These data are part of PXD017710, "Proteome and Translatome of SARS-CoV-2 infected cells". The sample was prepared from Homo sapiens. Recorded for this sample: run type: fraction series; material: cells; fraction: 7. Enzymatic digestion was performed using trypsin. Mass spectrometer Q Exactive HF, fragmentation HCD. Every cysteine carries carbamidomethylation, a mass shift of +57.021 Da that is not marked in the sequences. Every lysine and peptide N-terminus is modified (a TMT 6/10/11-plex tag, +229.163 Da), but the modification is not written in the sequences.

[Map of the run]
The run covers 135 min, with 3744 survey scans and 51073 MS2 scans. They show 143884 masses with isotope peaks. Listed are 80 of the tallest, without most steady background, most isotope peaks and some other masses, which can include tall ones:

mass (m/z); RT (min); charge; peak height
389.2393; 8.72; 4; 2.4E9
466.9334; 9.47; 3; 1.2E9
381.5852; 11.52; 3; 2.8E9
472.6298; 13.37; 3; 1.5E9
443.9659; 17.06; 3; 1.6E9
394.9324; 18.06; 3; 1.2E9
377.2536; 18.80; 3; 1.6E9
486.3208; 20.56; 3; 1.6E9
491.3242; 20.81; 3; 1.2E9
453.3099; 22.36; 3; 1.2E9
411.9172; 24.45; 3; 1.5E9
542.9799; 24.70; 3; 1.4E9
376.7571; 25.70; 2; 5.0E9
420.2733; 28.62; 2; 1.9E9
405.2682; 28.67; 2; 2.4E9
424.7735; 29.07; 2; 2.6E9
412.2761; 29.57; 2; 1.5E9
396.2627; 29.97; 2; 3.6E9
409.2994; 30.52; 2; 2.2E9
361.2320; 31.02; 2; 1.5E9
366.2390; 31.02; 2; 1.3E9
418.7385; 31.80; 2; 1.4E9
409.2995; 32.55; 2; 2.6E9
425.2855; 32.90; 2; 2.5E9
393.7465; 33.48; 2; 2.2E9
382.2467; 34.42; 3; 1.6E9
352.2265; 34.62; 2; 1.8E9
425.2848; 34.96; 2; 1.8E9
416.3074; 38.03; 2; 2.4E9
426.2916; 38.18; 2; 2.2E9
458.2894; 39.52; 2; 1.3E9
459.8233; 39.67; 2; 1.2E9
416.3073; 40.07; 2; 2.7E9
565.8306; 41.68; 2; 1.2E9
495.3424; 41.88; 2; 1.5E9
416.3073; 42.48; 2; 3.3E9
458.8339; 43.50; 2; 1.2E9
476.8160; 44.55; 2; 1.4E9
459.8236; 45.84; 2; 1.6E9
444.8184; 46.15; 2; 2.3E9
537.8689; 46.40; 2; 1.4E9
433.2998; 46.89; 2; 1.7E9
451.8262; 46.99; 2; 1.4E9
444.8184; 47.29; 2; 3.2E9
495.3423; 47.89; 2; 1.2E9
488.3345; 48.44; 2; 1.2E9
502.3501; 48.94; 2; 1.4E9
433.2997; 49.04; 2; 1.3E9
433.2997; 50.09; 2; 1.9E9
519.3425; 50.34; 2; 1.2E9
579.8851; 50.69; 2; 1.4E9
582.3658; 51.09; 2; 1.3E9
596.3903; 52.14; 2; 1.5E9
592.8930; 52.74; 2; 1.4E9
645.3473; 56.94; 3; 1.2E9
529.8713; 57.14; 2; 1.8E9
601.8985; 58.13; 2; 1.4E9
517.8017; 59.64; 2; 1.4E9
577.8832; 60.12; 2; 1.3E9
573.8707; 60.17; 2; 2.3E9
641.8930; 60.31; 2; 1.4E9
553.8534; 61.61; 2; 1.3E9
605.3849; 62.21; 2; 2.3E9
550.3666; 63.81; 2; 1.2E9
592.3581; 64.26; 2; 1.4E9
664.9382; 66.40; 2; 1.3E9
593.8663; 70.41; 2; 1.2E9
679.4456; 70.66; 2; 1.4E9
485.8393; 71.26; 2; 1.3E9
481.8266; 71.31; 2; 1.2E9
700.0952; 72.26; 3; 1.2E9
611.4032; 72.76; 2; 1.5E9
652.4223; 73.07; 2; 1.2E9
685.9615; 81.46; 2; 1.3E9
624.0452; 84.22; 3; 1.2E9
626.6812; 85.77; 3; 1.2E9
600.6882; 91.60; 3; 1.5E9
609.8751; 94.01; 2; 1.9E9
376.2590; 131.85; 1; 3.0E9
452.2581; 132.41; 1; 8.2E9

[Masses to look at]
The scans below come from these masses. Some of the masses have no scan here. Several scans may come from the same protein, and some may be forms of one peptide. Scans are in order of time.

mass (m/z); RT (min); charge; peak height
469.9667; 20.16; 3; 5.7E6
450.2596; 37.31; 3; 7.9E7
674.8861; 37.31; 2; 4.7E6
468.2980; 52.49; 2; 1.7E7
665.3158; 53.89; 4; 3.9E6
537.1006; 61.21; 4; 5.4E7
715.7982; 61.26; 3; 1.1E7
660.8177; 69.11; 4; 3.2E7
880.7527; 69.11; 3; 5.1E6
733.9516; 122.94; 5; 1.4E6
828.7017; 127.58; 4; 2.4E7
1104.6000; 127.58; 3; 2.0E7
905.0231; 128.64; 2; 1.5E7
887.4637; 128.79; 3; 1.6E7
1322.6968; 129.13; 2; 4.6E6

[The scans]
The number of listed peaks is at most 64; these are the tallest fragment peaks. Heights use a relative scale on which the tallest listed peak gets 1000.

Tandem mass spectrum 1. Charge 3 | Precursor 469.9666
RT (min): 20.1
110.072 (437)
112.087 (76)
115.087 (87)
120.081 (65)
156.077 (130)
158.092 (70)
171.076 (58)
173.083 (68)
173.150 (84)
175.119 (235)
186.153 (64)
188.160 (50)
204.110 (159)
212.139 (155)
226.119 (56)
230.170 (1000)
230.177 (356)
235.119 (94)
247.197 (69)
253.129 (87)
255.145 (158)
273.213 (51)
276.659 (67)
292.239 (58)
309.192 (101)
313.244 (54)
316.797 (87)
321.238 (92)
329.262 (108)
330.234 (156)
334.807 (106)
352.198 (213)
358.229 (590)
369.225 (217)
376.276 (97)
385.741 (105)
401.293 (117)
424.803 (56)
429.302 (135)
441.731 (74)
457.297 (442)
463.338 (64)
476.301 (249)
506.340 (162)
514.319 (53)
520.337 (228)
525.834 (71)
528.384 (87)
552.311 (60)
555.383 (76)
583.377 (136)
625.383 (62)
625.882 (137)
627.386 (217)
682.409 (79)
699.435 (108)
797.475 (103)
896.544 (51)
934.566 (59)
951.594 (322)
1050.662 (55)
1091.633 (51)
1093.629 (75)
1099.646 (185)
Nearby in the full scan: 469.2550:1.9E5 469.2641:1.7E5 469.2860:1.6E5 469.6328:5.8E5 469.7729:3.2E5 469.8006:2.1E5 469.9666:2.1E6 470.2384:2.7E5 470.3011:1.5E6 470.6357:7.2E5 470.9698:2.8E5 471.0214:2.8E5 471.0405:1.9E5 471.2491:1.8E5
Annotation:
y1 +R: 175.119
y3 +PP: 369.225
y6 +PQK: 951.594
y6 2+: 476.301
y7 +V: 1050.662
y7 2+: 525.834
b1 +Q: 358.229
b2 +V: 457.297
b4 +PQ: 682.409
b5 2+ +K: 520.337
y1-NH3: 158.092
y2-NH3: 255.145
y3-NH3: 352.198
y6-NH3: 934.566
a1: 330.234
a2: 429.302
internal PQK: 583.377
imm. R-NH3: 112.087
whole tag: 230.170
Leading candidate: QVPQKPPR
Chance of being right: 0.98

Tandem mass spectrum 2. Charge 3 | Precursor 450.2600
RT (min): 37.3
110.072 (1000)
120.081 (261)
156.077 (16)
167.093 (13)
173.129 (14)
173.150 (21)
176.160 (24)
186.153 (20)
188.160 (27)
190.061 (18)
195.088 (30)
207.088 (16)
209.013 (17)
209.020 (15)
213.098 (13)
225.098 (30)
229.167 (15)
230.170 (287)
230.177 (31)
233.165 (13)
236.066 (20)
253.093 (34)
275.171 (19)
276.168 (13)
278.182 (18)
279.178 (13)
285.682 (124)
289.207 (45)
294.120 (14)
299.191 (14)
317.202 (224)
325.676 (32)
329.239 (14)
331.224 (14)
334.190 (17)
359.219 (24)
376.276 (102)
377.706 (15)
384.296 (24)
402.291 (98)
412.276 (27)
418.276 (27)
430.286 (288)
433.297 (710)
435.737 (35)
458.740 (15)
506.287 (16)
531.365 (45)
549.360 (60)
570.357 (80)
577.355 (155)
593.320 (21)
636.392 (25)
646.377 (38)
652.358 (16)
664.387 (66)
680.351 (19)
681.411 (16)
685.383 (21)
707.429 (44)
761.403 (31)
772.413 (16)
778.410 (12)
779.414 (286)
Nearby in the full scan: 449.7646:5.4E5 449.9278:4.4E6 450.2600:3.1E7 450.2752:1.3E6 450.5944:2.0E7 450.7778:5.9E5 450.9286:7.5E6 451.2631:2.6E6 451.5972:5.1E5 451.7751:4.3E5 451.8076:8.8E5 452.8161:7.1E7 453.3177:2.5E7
Annotation:
y1 +K: 376.276
y2 +G: 433.297
y3 +H: 570.357
y3 2+: 285.682
y4 +D: 685.383
y5 +S: 772.413
b1 +S: 317.202
b2 +L: 430.286
b3 +F: 577.355
b4 +S: 664.387
b5 +D: 779.414
b6 2+ +H: 458.740
y4-H2O 2+: 334.190
y5-H2O 2+: 377.706
b2-H2O: 412.276
b4-H2O: 646.377
b5-H2O: 761.403
a1: 289.207
a2: 402.291
a3: 549.360
a4: 636.392
internal HG-CO: 167.093
internal HG: 195.088
internal DH-CO: 225.098
internal DH: 253.093
imm. H: 110.072
imm. F: 120.081
whole tag: 230.170
Leading candidate: SLFSDHGK
Chance of being right: 0.99

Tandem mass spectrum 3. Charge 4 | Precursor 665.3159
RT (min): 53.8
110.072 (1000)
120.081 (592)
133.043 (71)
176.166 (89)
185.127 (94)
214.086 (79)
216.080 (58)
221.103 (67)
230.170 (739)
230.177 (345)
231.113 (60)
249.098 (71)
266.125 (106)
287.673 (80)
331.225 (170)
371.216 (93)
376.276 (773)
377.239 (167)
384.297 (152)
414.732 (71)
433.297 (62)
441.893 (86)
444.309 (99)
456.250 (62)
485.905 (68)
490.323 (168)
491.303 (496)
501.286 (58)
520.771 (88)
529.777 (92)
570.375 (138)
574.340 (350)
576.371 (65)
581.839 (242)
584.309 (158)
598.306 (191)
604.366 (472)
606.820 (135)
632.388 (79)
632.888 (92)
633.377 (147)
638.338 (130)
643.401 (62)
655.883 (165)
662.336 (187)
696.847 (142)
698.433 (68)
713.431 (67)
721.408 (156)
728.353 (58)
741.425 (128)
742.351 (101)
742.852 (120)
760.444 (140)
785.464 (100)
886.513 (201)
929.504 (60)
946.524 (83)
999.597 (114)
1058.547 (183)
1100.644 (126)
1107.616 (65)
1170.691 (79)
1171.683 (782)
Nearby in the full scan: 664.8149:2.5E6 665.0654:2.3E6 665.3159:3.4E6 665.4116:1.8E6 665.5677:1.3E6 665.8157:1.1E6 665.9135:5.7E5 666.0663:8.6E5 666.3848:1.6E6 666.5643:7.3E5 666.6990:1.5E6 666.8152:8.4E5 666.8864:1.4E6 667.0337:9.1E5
Annotation:
y1 +K: 376.276
y2 +D: 491.303
y3 +M[Oxidation]: 638.338
b1 +F: 377.239
b2 +L: 490.323
b3 +N: 604.366
b4 +H: 741.425
b4 2+: 371.216
b5 2+ +S: 414.732
b6 +T: 929.504
b7 +E: 1058.547
b7 2+: 529.777
b8 2+ +H: 598.306
b9 2+ +Q: 662.336
b9 3+: 441.893
b10 2+ +C: 742.351
y3-CH4SO: 574.340
y4-CH4SO: 721.408
b6-H2O 2+: 456.250
b7-H2O 2+: 520.771
a3: 576.371
a4: 713.431
internal HQ: 266.125
imm. H: 110.072
imm. F: 120.081
imm. C(cam): 133.043
whole tag: 230.170
b10 2+ iso1: 742.852
Leading candidate: FLNHSTEHQCMQEFM[Oxidation]DK at M+2
Chance of being right: 0.95

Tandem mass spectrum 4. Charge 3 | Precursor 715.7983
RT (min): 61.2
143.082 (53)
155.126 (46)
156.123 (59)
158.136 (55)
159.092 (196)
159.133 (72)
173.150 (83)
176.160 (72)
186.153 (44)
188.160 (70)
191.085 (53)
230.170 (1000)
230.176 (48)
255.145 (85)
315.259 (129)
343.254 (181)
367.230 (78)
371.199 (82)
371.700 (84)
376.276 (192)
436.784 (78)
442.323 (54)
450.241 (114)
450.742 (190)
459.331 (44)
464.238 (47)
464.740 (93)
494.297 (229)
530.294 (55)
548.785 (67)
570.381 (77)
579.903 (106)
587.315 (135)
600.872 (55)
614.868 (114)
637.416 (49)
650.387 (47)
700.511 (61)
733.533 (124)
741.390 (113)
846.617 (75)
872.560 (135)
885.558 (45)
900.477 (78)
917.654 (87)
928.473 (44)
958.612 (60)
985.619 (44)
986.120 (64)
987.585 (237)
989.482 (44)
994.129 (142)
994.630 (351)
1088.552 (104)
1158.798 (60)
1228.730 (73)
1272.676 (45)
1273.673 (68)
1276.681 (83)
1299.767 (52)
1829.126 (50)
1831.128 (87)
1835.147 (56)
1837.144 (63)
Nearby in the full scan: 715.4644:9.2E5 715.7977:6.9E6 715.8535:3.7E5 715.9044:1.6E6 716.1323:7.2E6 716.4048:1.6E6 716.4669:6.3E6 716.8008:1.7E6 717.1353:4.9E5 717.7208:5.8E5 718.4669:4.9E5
Annotation:
y1 +K: 376.276
y2 +K: 733.533
y3 +I: 846.617
y4 +A: 917.654
y4 2+: 459.331
y6 +LQ: 1158.798
y6 2+: 579.903
y7 2+ +D: 637.416
b1 +L: 343.254
b2 +K: 700.511
b4 +GD: 872.560
b4 2+: 436.784
b5 +D: 987.585
b5 2+: 494.297
b7 +LQ: 1228.730
b7 2+: 614.868
b8 +A: 1299.767
b8 2+: 650.387
b10 2+ +IK: 885.558
a1: 315.259
whole tag: 230.170
Leading candidate: LKGDDLQAIKK
Chance of being right: 0.99

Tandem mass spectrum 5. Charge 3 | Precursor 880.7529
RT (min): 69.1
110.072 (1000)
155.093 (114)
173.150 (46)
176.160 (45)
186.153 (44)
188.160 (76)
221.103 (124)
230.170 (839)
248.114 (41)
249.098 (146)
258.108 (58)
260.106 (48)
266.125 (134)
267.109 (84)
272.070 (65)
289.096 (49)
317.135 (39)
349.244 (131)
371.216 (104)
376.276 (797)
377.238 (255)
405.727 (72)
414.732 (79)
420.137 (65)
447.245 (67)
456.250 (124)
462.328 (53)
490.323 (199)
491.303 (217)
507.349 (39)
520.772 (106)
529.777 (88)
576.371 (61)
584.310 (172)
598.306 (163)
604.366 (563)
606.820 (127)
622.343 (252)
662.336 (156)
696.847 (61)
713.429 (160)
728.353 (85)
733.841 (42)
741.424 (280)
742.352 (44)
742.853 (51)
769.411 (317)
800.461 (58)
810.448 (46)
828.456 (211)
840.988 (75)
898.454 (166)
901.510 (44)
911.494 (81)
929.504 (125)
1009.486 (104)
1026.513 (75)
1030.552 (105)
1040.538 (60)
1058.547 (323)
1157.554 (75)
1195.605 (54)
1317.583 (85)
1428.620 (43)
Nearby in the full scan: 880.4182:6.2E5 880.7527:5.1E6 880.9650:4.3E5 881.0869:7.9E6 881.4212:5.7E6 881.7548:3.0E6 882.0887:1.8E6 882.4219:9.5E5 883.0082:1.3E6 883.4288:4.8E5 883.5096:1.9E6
Annotation:
y1 +K: 376.276
y2 +D: 491.303
y3 +M: 622.343
y4 +F: 769.411
y5 +E: 898.454
y6 +Q: 1026.513
y7 +M: 1157.554
y8 +C: 1317.583
b1 +F: 377.238
b2 +L: 490.323
b3 +N: 604.366
b4 +H: 741.424
b4 2+: 371.216
b5 +S: 828.456
b5 2+: 414.732
b6 +T: 929.504
b7 +E: 1058.547
b7 2+: 529.777
b8 +H: 1195.605
b8 2+: 598.306
b9 2+ +Q: 662.336
b10 2+ +C: 742.352
y6-NH3: 1009.486
y9-NH3: 1428.620
b5-H2O: 810.448
b5-H2O 2+: 405.727
b6-H2O: 911.494
b6-H2O 2+: 456.250
b7-H2O: 1040.538
b7-H2O 2+: 520.772
b10-NH3 2+: 733.841
a1: 349.244
a2: 462.328
a3: 576.371
a4: 713.429
a5: 800.461
a6: 901.510
a7: 1030.552
internal EH-H2O: 249.098
internal QE: 258.108
internal MQ: 260.106
internal HQ: 266.125
internal EH: 267.109
internal QC: 289.096
internal QCM: 420.137
imm. H: 110.072
whole tag: 230.170
b10 2+ iso1: 742.853
Leading candidate: FLNHSTEHQCMQEFMDK
Chance of being right: 0.99

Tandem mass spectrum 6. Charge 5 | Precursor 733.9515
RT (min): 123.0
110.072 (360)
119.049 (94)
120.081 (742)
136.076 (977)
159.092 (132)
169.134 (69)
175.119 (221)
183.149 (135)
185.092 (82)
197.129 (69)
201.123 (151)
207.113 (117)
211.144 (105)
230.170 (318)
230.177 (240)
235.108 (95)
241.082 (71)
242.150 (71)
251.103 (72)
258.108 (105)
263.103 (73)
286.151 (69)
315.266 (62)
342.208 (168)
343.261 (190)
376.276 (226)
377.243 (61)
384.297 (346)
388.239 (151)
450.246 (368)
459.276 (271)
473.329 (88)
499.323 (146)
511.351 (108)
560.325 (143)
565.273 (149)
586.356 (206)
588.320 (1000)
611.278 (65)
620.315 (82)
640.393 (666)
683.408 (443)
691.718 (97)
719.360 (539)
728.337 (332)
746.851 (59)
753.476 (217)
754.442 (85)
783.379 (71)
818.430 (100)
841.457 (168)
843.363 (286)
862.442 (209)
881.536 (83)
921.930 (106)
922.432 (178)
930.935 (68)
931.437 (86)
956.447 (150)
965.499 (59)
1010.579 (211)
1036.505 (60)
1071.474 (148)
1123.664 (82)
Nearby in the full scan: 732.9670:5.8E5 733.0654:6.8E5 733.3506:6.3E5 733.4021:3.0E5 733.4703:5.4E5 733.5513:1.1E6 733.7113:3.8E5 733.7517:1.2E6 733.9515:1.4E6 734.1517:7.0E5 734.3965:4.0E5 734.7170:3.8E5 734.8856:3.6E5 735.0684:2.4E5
Annotation:
y1 +R: 175.119
y3 +FQ: 450.246
y4 +D: 565.273
y5 +Y: 728.337
y6 +D: 843.363
y7 +L: 956.447
y8 +D: 1071.474
b2 +SA: 388.239
b3 +A: 459.276
b4 +E: 588.320
b5 +M: 719.360
b12 2+: 746.851
b16 2+: 930.935
y2-NH3: 286.151
b16-H2O 2+: 921.930
a4: 560.325
internal PL-CO: 183.149
internal PS: 185.092
internal VT: 201.123
internal SF-CO: 207.113
internal PL: 211.144
internal SF: 235.108
internal FD: 263.103
imm. H: 110.072
imm. F: 120.081
imm. Y: 136.076
whole tag: 230.170
b16-H2O 2+ iso1: 922.432
b16 2+ iso1: 931.437
Leading candidate: SAAEMYGSVTEHPSPSPLLSSSFDLDYDFQR at M+3
Chance of being right: 0.90

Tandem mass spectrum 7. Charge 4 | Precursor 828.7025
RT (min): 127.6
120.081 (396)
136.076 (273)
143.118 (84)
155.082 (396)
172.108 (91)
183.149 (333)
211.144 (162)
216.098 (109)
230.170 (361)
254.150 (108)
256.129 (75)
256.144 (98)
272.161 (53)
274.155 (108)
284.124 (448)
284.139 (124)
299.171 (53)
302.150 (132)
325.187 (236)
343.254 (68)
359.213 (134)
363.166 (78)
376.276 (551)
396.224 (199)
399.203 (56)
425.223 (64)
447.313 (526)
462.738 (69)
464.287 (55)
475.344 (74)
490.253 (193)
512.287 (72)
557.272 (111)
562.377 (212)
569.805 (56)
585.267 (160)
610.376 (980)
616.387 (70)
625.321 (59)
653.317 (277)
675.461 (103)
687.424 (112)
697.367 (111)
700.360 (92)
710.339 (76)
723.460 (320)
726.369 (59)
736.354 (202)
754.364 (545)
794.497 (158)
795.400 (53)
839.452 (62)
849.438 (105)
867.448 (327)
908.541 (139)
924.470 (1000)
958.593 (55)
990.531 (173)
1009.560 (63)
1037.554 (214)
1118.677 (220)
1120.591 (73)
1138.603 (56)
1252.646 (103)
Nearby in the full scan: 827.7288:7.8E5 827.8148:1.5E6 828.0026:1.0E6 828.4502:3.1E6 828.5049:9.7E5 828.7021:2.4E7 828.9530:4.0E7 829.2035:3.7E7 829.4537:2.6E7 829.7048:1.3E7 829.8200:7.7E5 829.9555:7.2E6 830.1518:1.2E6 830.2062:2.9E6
Annotation:
y1 +K: 376.276
y2 +A: 447.313
y3 +Y: 610.376
y4 +I: 723.460
y5 +A: 794.497
y6 +N: 908.541
y8 +PL: 1118.677
b1 +E: 359.213
b2 +M: 490.253
b3 +Y: 653.317
b4 +T: 754.364
b5 +L: 867.448
b6 +G: 924.470
b7 +I: 1037.554
b8 +T: 1138.603
b9 +N: 1252.646
b4-H2O: 736.354
b5-H2O: 849.438
b8-H2O: 1120.591
a3: 625.321
a4: 726.369
a5: 839.452
a7: 1009.560
internal PG: 155.082
internal PI-CO: 183.149
internal PI: 211.144
internal TN: 216.098
internal TLG-H2O: 254.150
internal TLG: 272.161
internal PGE: 284.124
internal LNA: 299.171
internal PGF: 302.150
internal PLN: 325.187
internal TNF: 363.166
internal PLNA: 396.224
internal PGFP: 399.203
internal PGFPL: 512.287
internal PGEPGF: 585.267
imm. F: 120.081
imm. Y: 136.076
whole tag: 230.170
Leading candidate: EMYTLGITNFPIPGEPGFPLNAIYAK
Chance of being right: 0.99

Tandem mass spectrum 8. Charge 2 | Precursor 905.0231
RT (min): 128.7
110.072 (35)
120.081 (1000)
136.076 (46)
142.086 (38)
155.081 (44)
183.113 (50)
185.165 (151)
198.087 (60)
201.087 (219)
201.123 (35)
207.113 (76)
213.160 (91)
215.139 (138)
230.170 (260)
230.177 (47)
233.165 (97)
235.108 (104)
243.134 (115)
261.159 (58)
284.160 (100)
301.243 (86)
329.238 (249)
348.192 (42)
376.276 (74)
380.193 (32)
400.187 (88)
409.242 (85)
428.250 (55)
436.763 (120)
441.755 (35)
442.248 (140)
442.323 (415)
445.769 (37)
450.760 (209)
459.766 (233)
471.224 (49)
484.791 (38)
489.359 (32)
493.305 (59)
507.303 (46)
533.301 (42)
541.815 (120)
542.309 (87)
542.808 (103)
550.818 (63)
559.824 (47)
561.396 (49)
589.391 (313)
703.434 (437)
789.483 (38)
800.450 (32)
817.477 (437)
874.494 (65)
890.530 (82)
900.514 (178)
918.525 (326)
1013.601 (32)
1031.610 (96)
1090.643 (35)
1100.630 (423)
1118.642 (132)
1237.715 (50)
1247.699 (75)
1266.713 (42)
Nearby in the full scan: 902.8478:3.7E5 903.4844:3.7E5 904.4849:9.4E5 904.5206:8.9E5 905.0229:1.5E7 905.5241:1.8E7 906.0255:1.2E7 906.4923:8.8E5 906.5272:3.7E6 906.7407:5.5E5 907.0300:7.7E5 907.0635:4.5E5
Annotation:
b1 +V: 329.238
b2 +L: 442.323
b3 +F: 589.391
b4 +N: 703.434
b5 +N: 817.477
b6 +T: 918.525
b7 +L: 1031.610
b8 +S: 1118.642
y2-H2O: 201.087
b5-NH3: 800.450
b6-H2O: 900.514
b7-H2O: 1013.601
b8-H2O: 1100.630
b9-H2O: 1247.699
a1: 301.243
a3: 561.396
a5: 789.483
a6: 890.530
a8: 1090.643
internal LS-H2O: 183.113
internal IV-CO: 185.165
internal LS: 201.123
internal SF-CO: 207.113
internal IV: 213.160
internal TL: 215.139
internal LF-CO: 233.165
internal SF: 235.108
internal IE: 243.134
internal LF: 261.159
internal LSF: 348.192
imm. F: 120.081
whole tag: 230.170
Leading candidate: VLFNNTLSFIVIEA
Chance of being right: 0.99

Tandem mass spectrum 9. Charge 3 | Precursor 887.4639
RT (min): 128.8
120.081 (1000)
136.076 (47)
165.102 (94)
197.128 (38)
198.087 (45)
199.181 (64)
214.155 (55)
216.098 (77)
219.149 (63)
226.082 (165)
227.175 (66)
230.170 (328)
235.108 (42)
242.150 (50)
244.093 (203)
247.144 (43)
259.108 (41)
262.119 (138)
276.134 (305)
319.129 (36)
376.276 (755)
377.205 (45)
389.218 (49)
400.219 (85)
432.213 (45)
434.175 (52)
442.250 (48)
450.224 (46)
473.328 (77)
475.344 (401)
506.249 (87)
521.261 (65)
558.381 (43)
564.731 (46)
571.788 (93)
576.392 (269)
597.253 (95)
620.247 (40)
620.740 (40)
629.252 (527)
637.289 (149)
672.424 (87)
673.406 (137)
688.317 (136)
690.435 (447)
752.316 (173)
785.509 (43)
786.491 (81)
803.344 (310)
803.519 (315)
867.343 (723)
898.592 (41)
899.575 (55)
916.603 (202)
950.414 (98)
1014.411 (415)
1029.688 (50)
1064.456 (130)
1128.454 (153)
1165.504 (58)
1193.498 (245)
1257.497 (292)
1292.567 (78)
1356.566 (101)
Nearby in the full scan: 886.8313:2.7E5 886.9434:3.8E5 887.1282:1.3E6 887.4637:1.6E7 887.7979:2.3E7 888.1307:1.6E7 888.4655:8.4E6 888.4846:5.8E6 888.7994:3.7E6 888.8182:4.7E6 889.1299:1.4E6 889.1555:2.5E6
Annotation:
y1 +K: 376.276
y2 +V: 475.344
y3 +T: 576.392
y4 +N: 690.435
y5 +L: 803.519
y6 +L: 916.603
y7 +I: 1029.688
b1 +M[Oxidation]: 377.205
b2 +E: 506.249
b3 +M: 637.289
b4 +D: 752.316
b5 +D: 867.343
b6 +F: 1014.411
b7 +N: 1128.454
b8 +E: 1257.497
b9 +V: 1356.566
y3-H2O: 558.381
y4-H2O: 672.424
y4-NH3: 673.406
y5-H2O: 785.509
y5-NH3: 786.491
y6-H2O: 898.592
y6-NH3: 899.575
b2-CH4SO: 442.250
b4-CH4SO: 688.317
b5-CH4SO: 803.344
b6-CH4SO: 950.414
b7-CH4SO: 1064.456
b8-CH4SO: 1193.498
b9-CH4SO: 1292.567
internal NT-H2O: 198.087
internal IL-CO: 199.181
internal QI-CO: 214.155
internal NT: 216.098
internal VF-CO: 219.149
internal NE-H2O: 226.082
internal IL: 227.175
internal QI: 242.150
internal NE: 244.093
internal VF: 247.144
internal FN: 262.119
internal FQ: 276.134
internal FQI: 389.218
imm. F: 120.081
whole tag: 230.170
Leading candidate: M[Oxidation]EMDDFNEVFQILLNTVK
Chance of being right: 0.98

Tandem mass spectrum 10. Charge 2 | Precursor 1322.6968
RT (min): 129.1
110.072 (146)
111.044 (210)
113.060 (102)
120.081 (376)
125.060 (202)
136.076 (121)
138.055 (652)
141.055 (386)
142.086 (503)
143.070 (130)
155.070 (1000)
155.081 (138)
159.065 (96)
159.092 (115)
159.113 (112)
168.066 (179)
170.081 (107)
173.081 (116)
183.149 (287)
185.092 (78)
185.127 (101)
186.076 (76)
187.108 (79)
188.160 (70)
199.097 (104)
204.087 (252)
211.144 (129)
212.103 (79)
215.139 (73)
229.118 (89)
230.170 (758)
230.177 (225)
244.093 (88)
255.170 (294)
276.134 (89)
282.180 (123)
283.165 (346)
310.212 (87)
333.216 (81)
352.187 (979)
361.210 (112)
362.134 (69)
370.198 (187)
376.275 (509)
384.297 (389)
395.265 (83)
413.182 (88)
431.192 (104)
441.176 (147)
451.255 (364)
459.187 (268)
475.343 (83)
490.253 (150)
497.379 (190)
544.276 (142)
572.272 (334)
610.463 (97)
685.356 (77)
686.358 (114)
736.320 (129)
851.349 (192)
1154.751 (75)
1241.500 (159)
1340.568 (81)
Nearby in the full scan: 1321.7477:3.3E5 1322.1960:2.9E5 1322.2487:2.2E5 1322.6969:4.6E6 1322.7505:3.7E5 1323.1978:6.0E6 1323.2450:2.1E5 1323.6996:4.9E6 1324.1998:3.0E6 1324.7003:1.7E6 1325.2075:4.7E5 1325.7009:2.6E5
Relative to scan 9, the neutral mass is about 15.99 Da lighter. Shared peaks include scan 9's y1 and y2. Moved by the same mass: that scan's b1 to 361.210, b2 to 490.253, b4 to 736.320, b5 to 851.349, b8 to 1241.500.
Annotation:
y1 +K: 376.275
y2 +V: 475.343
b1 +M: 361.210
b2 +E: 490.253
b4 +MD: 736.320
b5 +D: 851.349
b8 +FNE: 1241.500
b9 +V: 1340.568
a1: 333.216
imm. F: 120.081
whole tag: 230.170
Leading candidate: MEMDDFNEVFQILLNTVK
Chance of being right: 0.90

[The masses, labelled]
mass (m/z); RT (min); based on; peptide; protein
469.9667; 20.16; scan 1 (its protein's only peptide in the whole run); QVPQKPPR; COBL (rests on one peptide)
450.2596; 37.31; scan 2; SLFSDHGK; HNMT
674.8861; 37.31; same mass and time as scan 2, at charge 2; SLFSDHGK; HNMT
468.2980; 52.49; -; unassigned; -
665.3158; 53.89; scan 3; FLNHSTEHQCMQEFM[Oxidation]DK at M+2; HNMT
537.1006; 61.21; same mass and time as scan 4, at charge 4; LKGDDLQAIKK; HNRNPC
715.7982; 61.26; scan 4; LKGDDLQAIKK; HNRNPC
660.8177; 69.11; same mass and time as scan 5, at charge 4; FLNHSTEHQCMQEFMDK; HNMT
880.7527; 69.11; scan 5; FLNHSTEHQCMQEFMDK; HNMT
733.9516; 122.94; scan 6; SAAEMYGSVTEHPSPSPLLSSSFDLDYDFQR at M+3; HNRNPC
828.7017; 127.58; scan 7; EMYTLGITNFPIPGEPGFPLNAIYAK; ARPC3
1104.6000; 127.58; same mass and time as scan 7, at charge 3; EMYTLGITNFPIPGEPGFPLNAIYAK; ARPC3
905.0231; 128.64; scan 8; VLFNNTLSFIVIEA; HNMT
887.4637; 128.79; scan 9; M[Oxidation]EMDDFNEVFQILLNTVK; DIAPH1
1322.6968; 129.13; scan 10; MEMDDFNEVFQILLNTVK; DIAPH1

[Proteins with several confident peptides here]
- Scans 2, 3, 5 and 8: 3 peptides of Histamine N-methyltransferase (HNMT, P50135). These scans cover residues 7-14, 22-38 and 279-292 of its 292 residues.
- Scans 4 and 6: 2 peptides of Heterogeneous nuclear ribonucleoproteins C1/C2 (HNRNPC, P07910). These scans cover residues 100-130 and 188-198 of its 306 residues.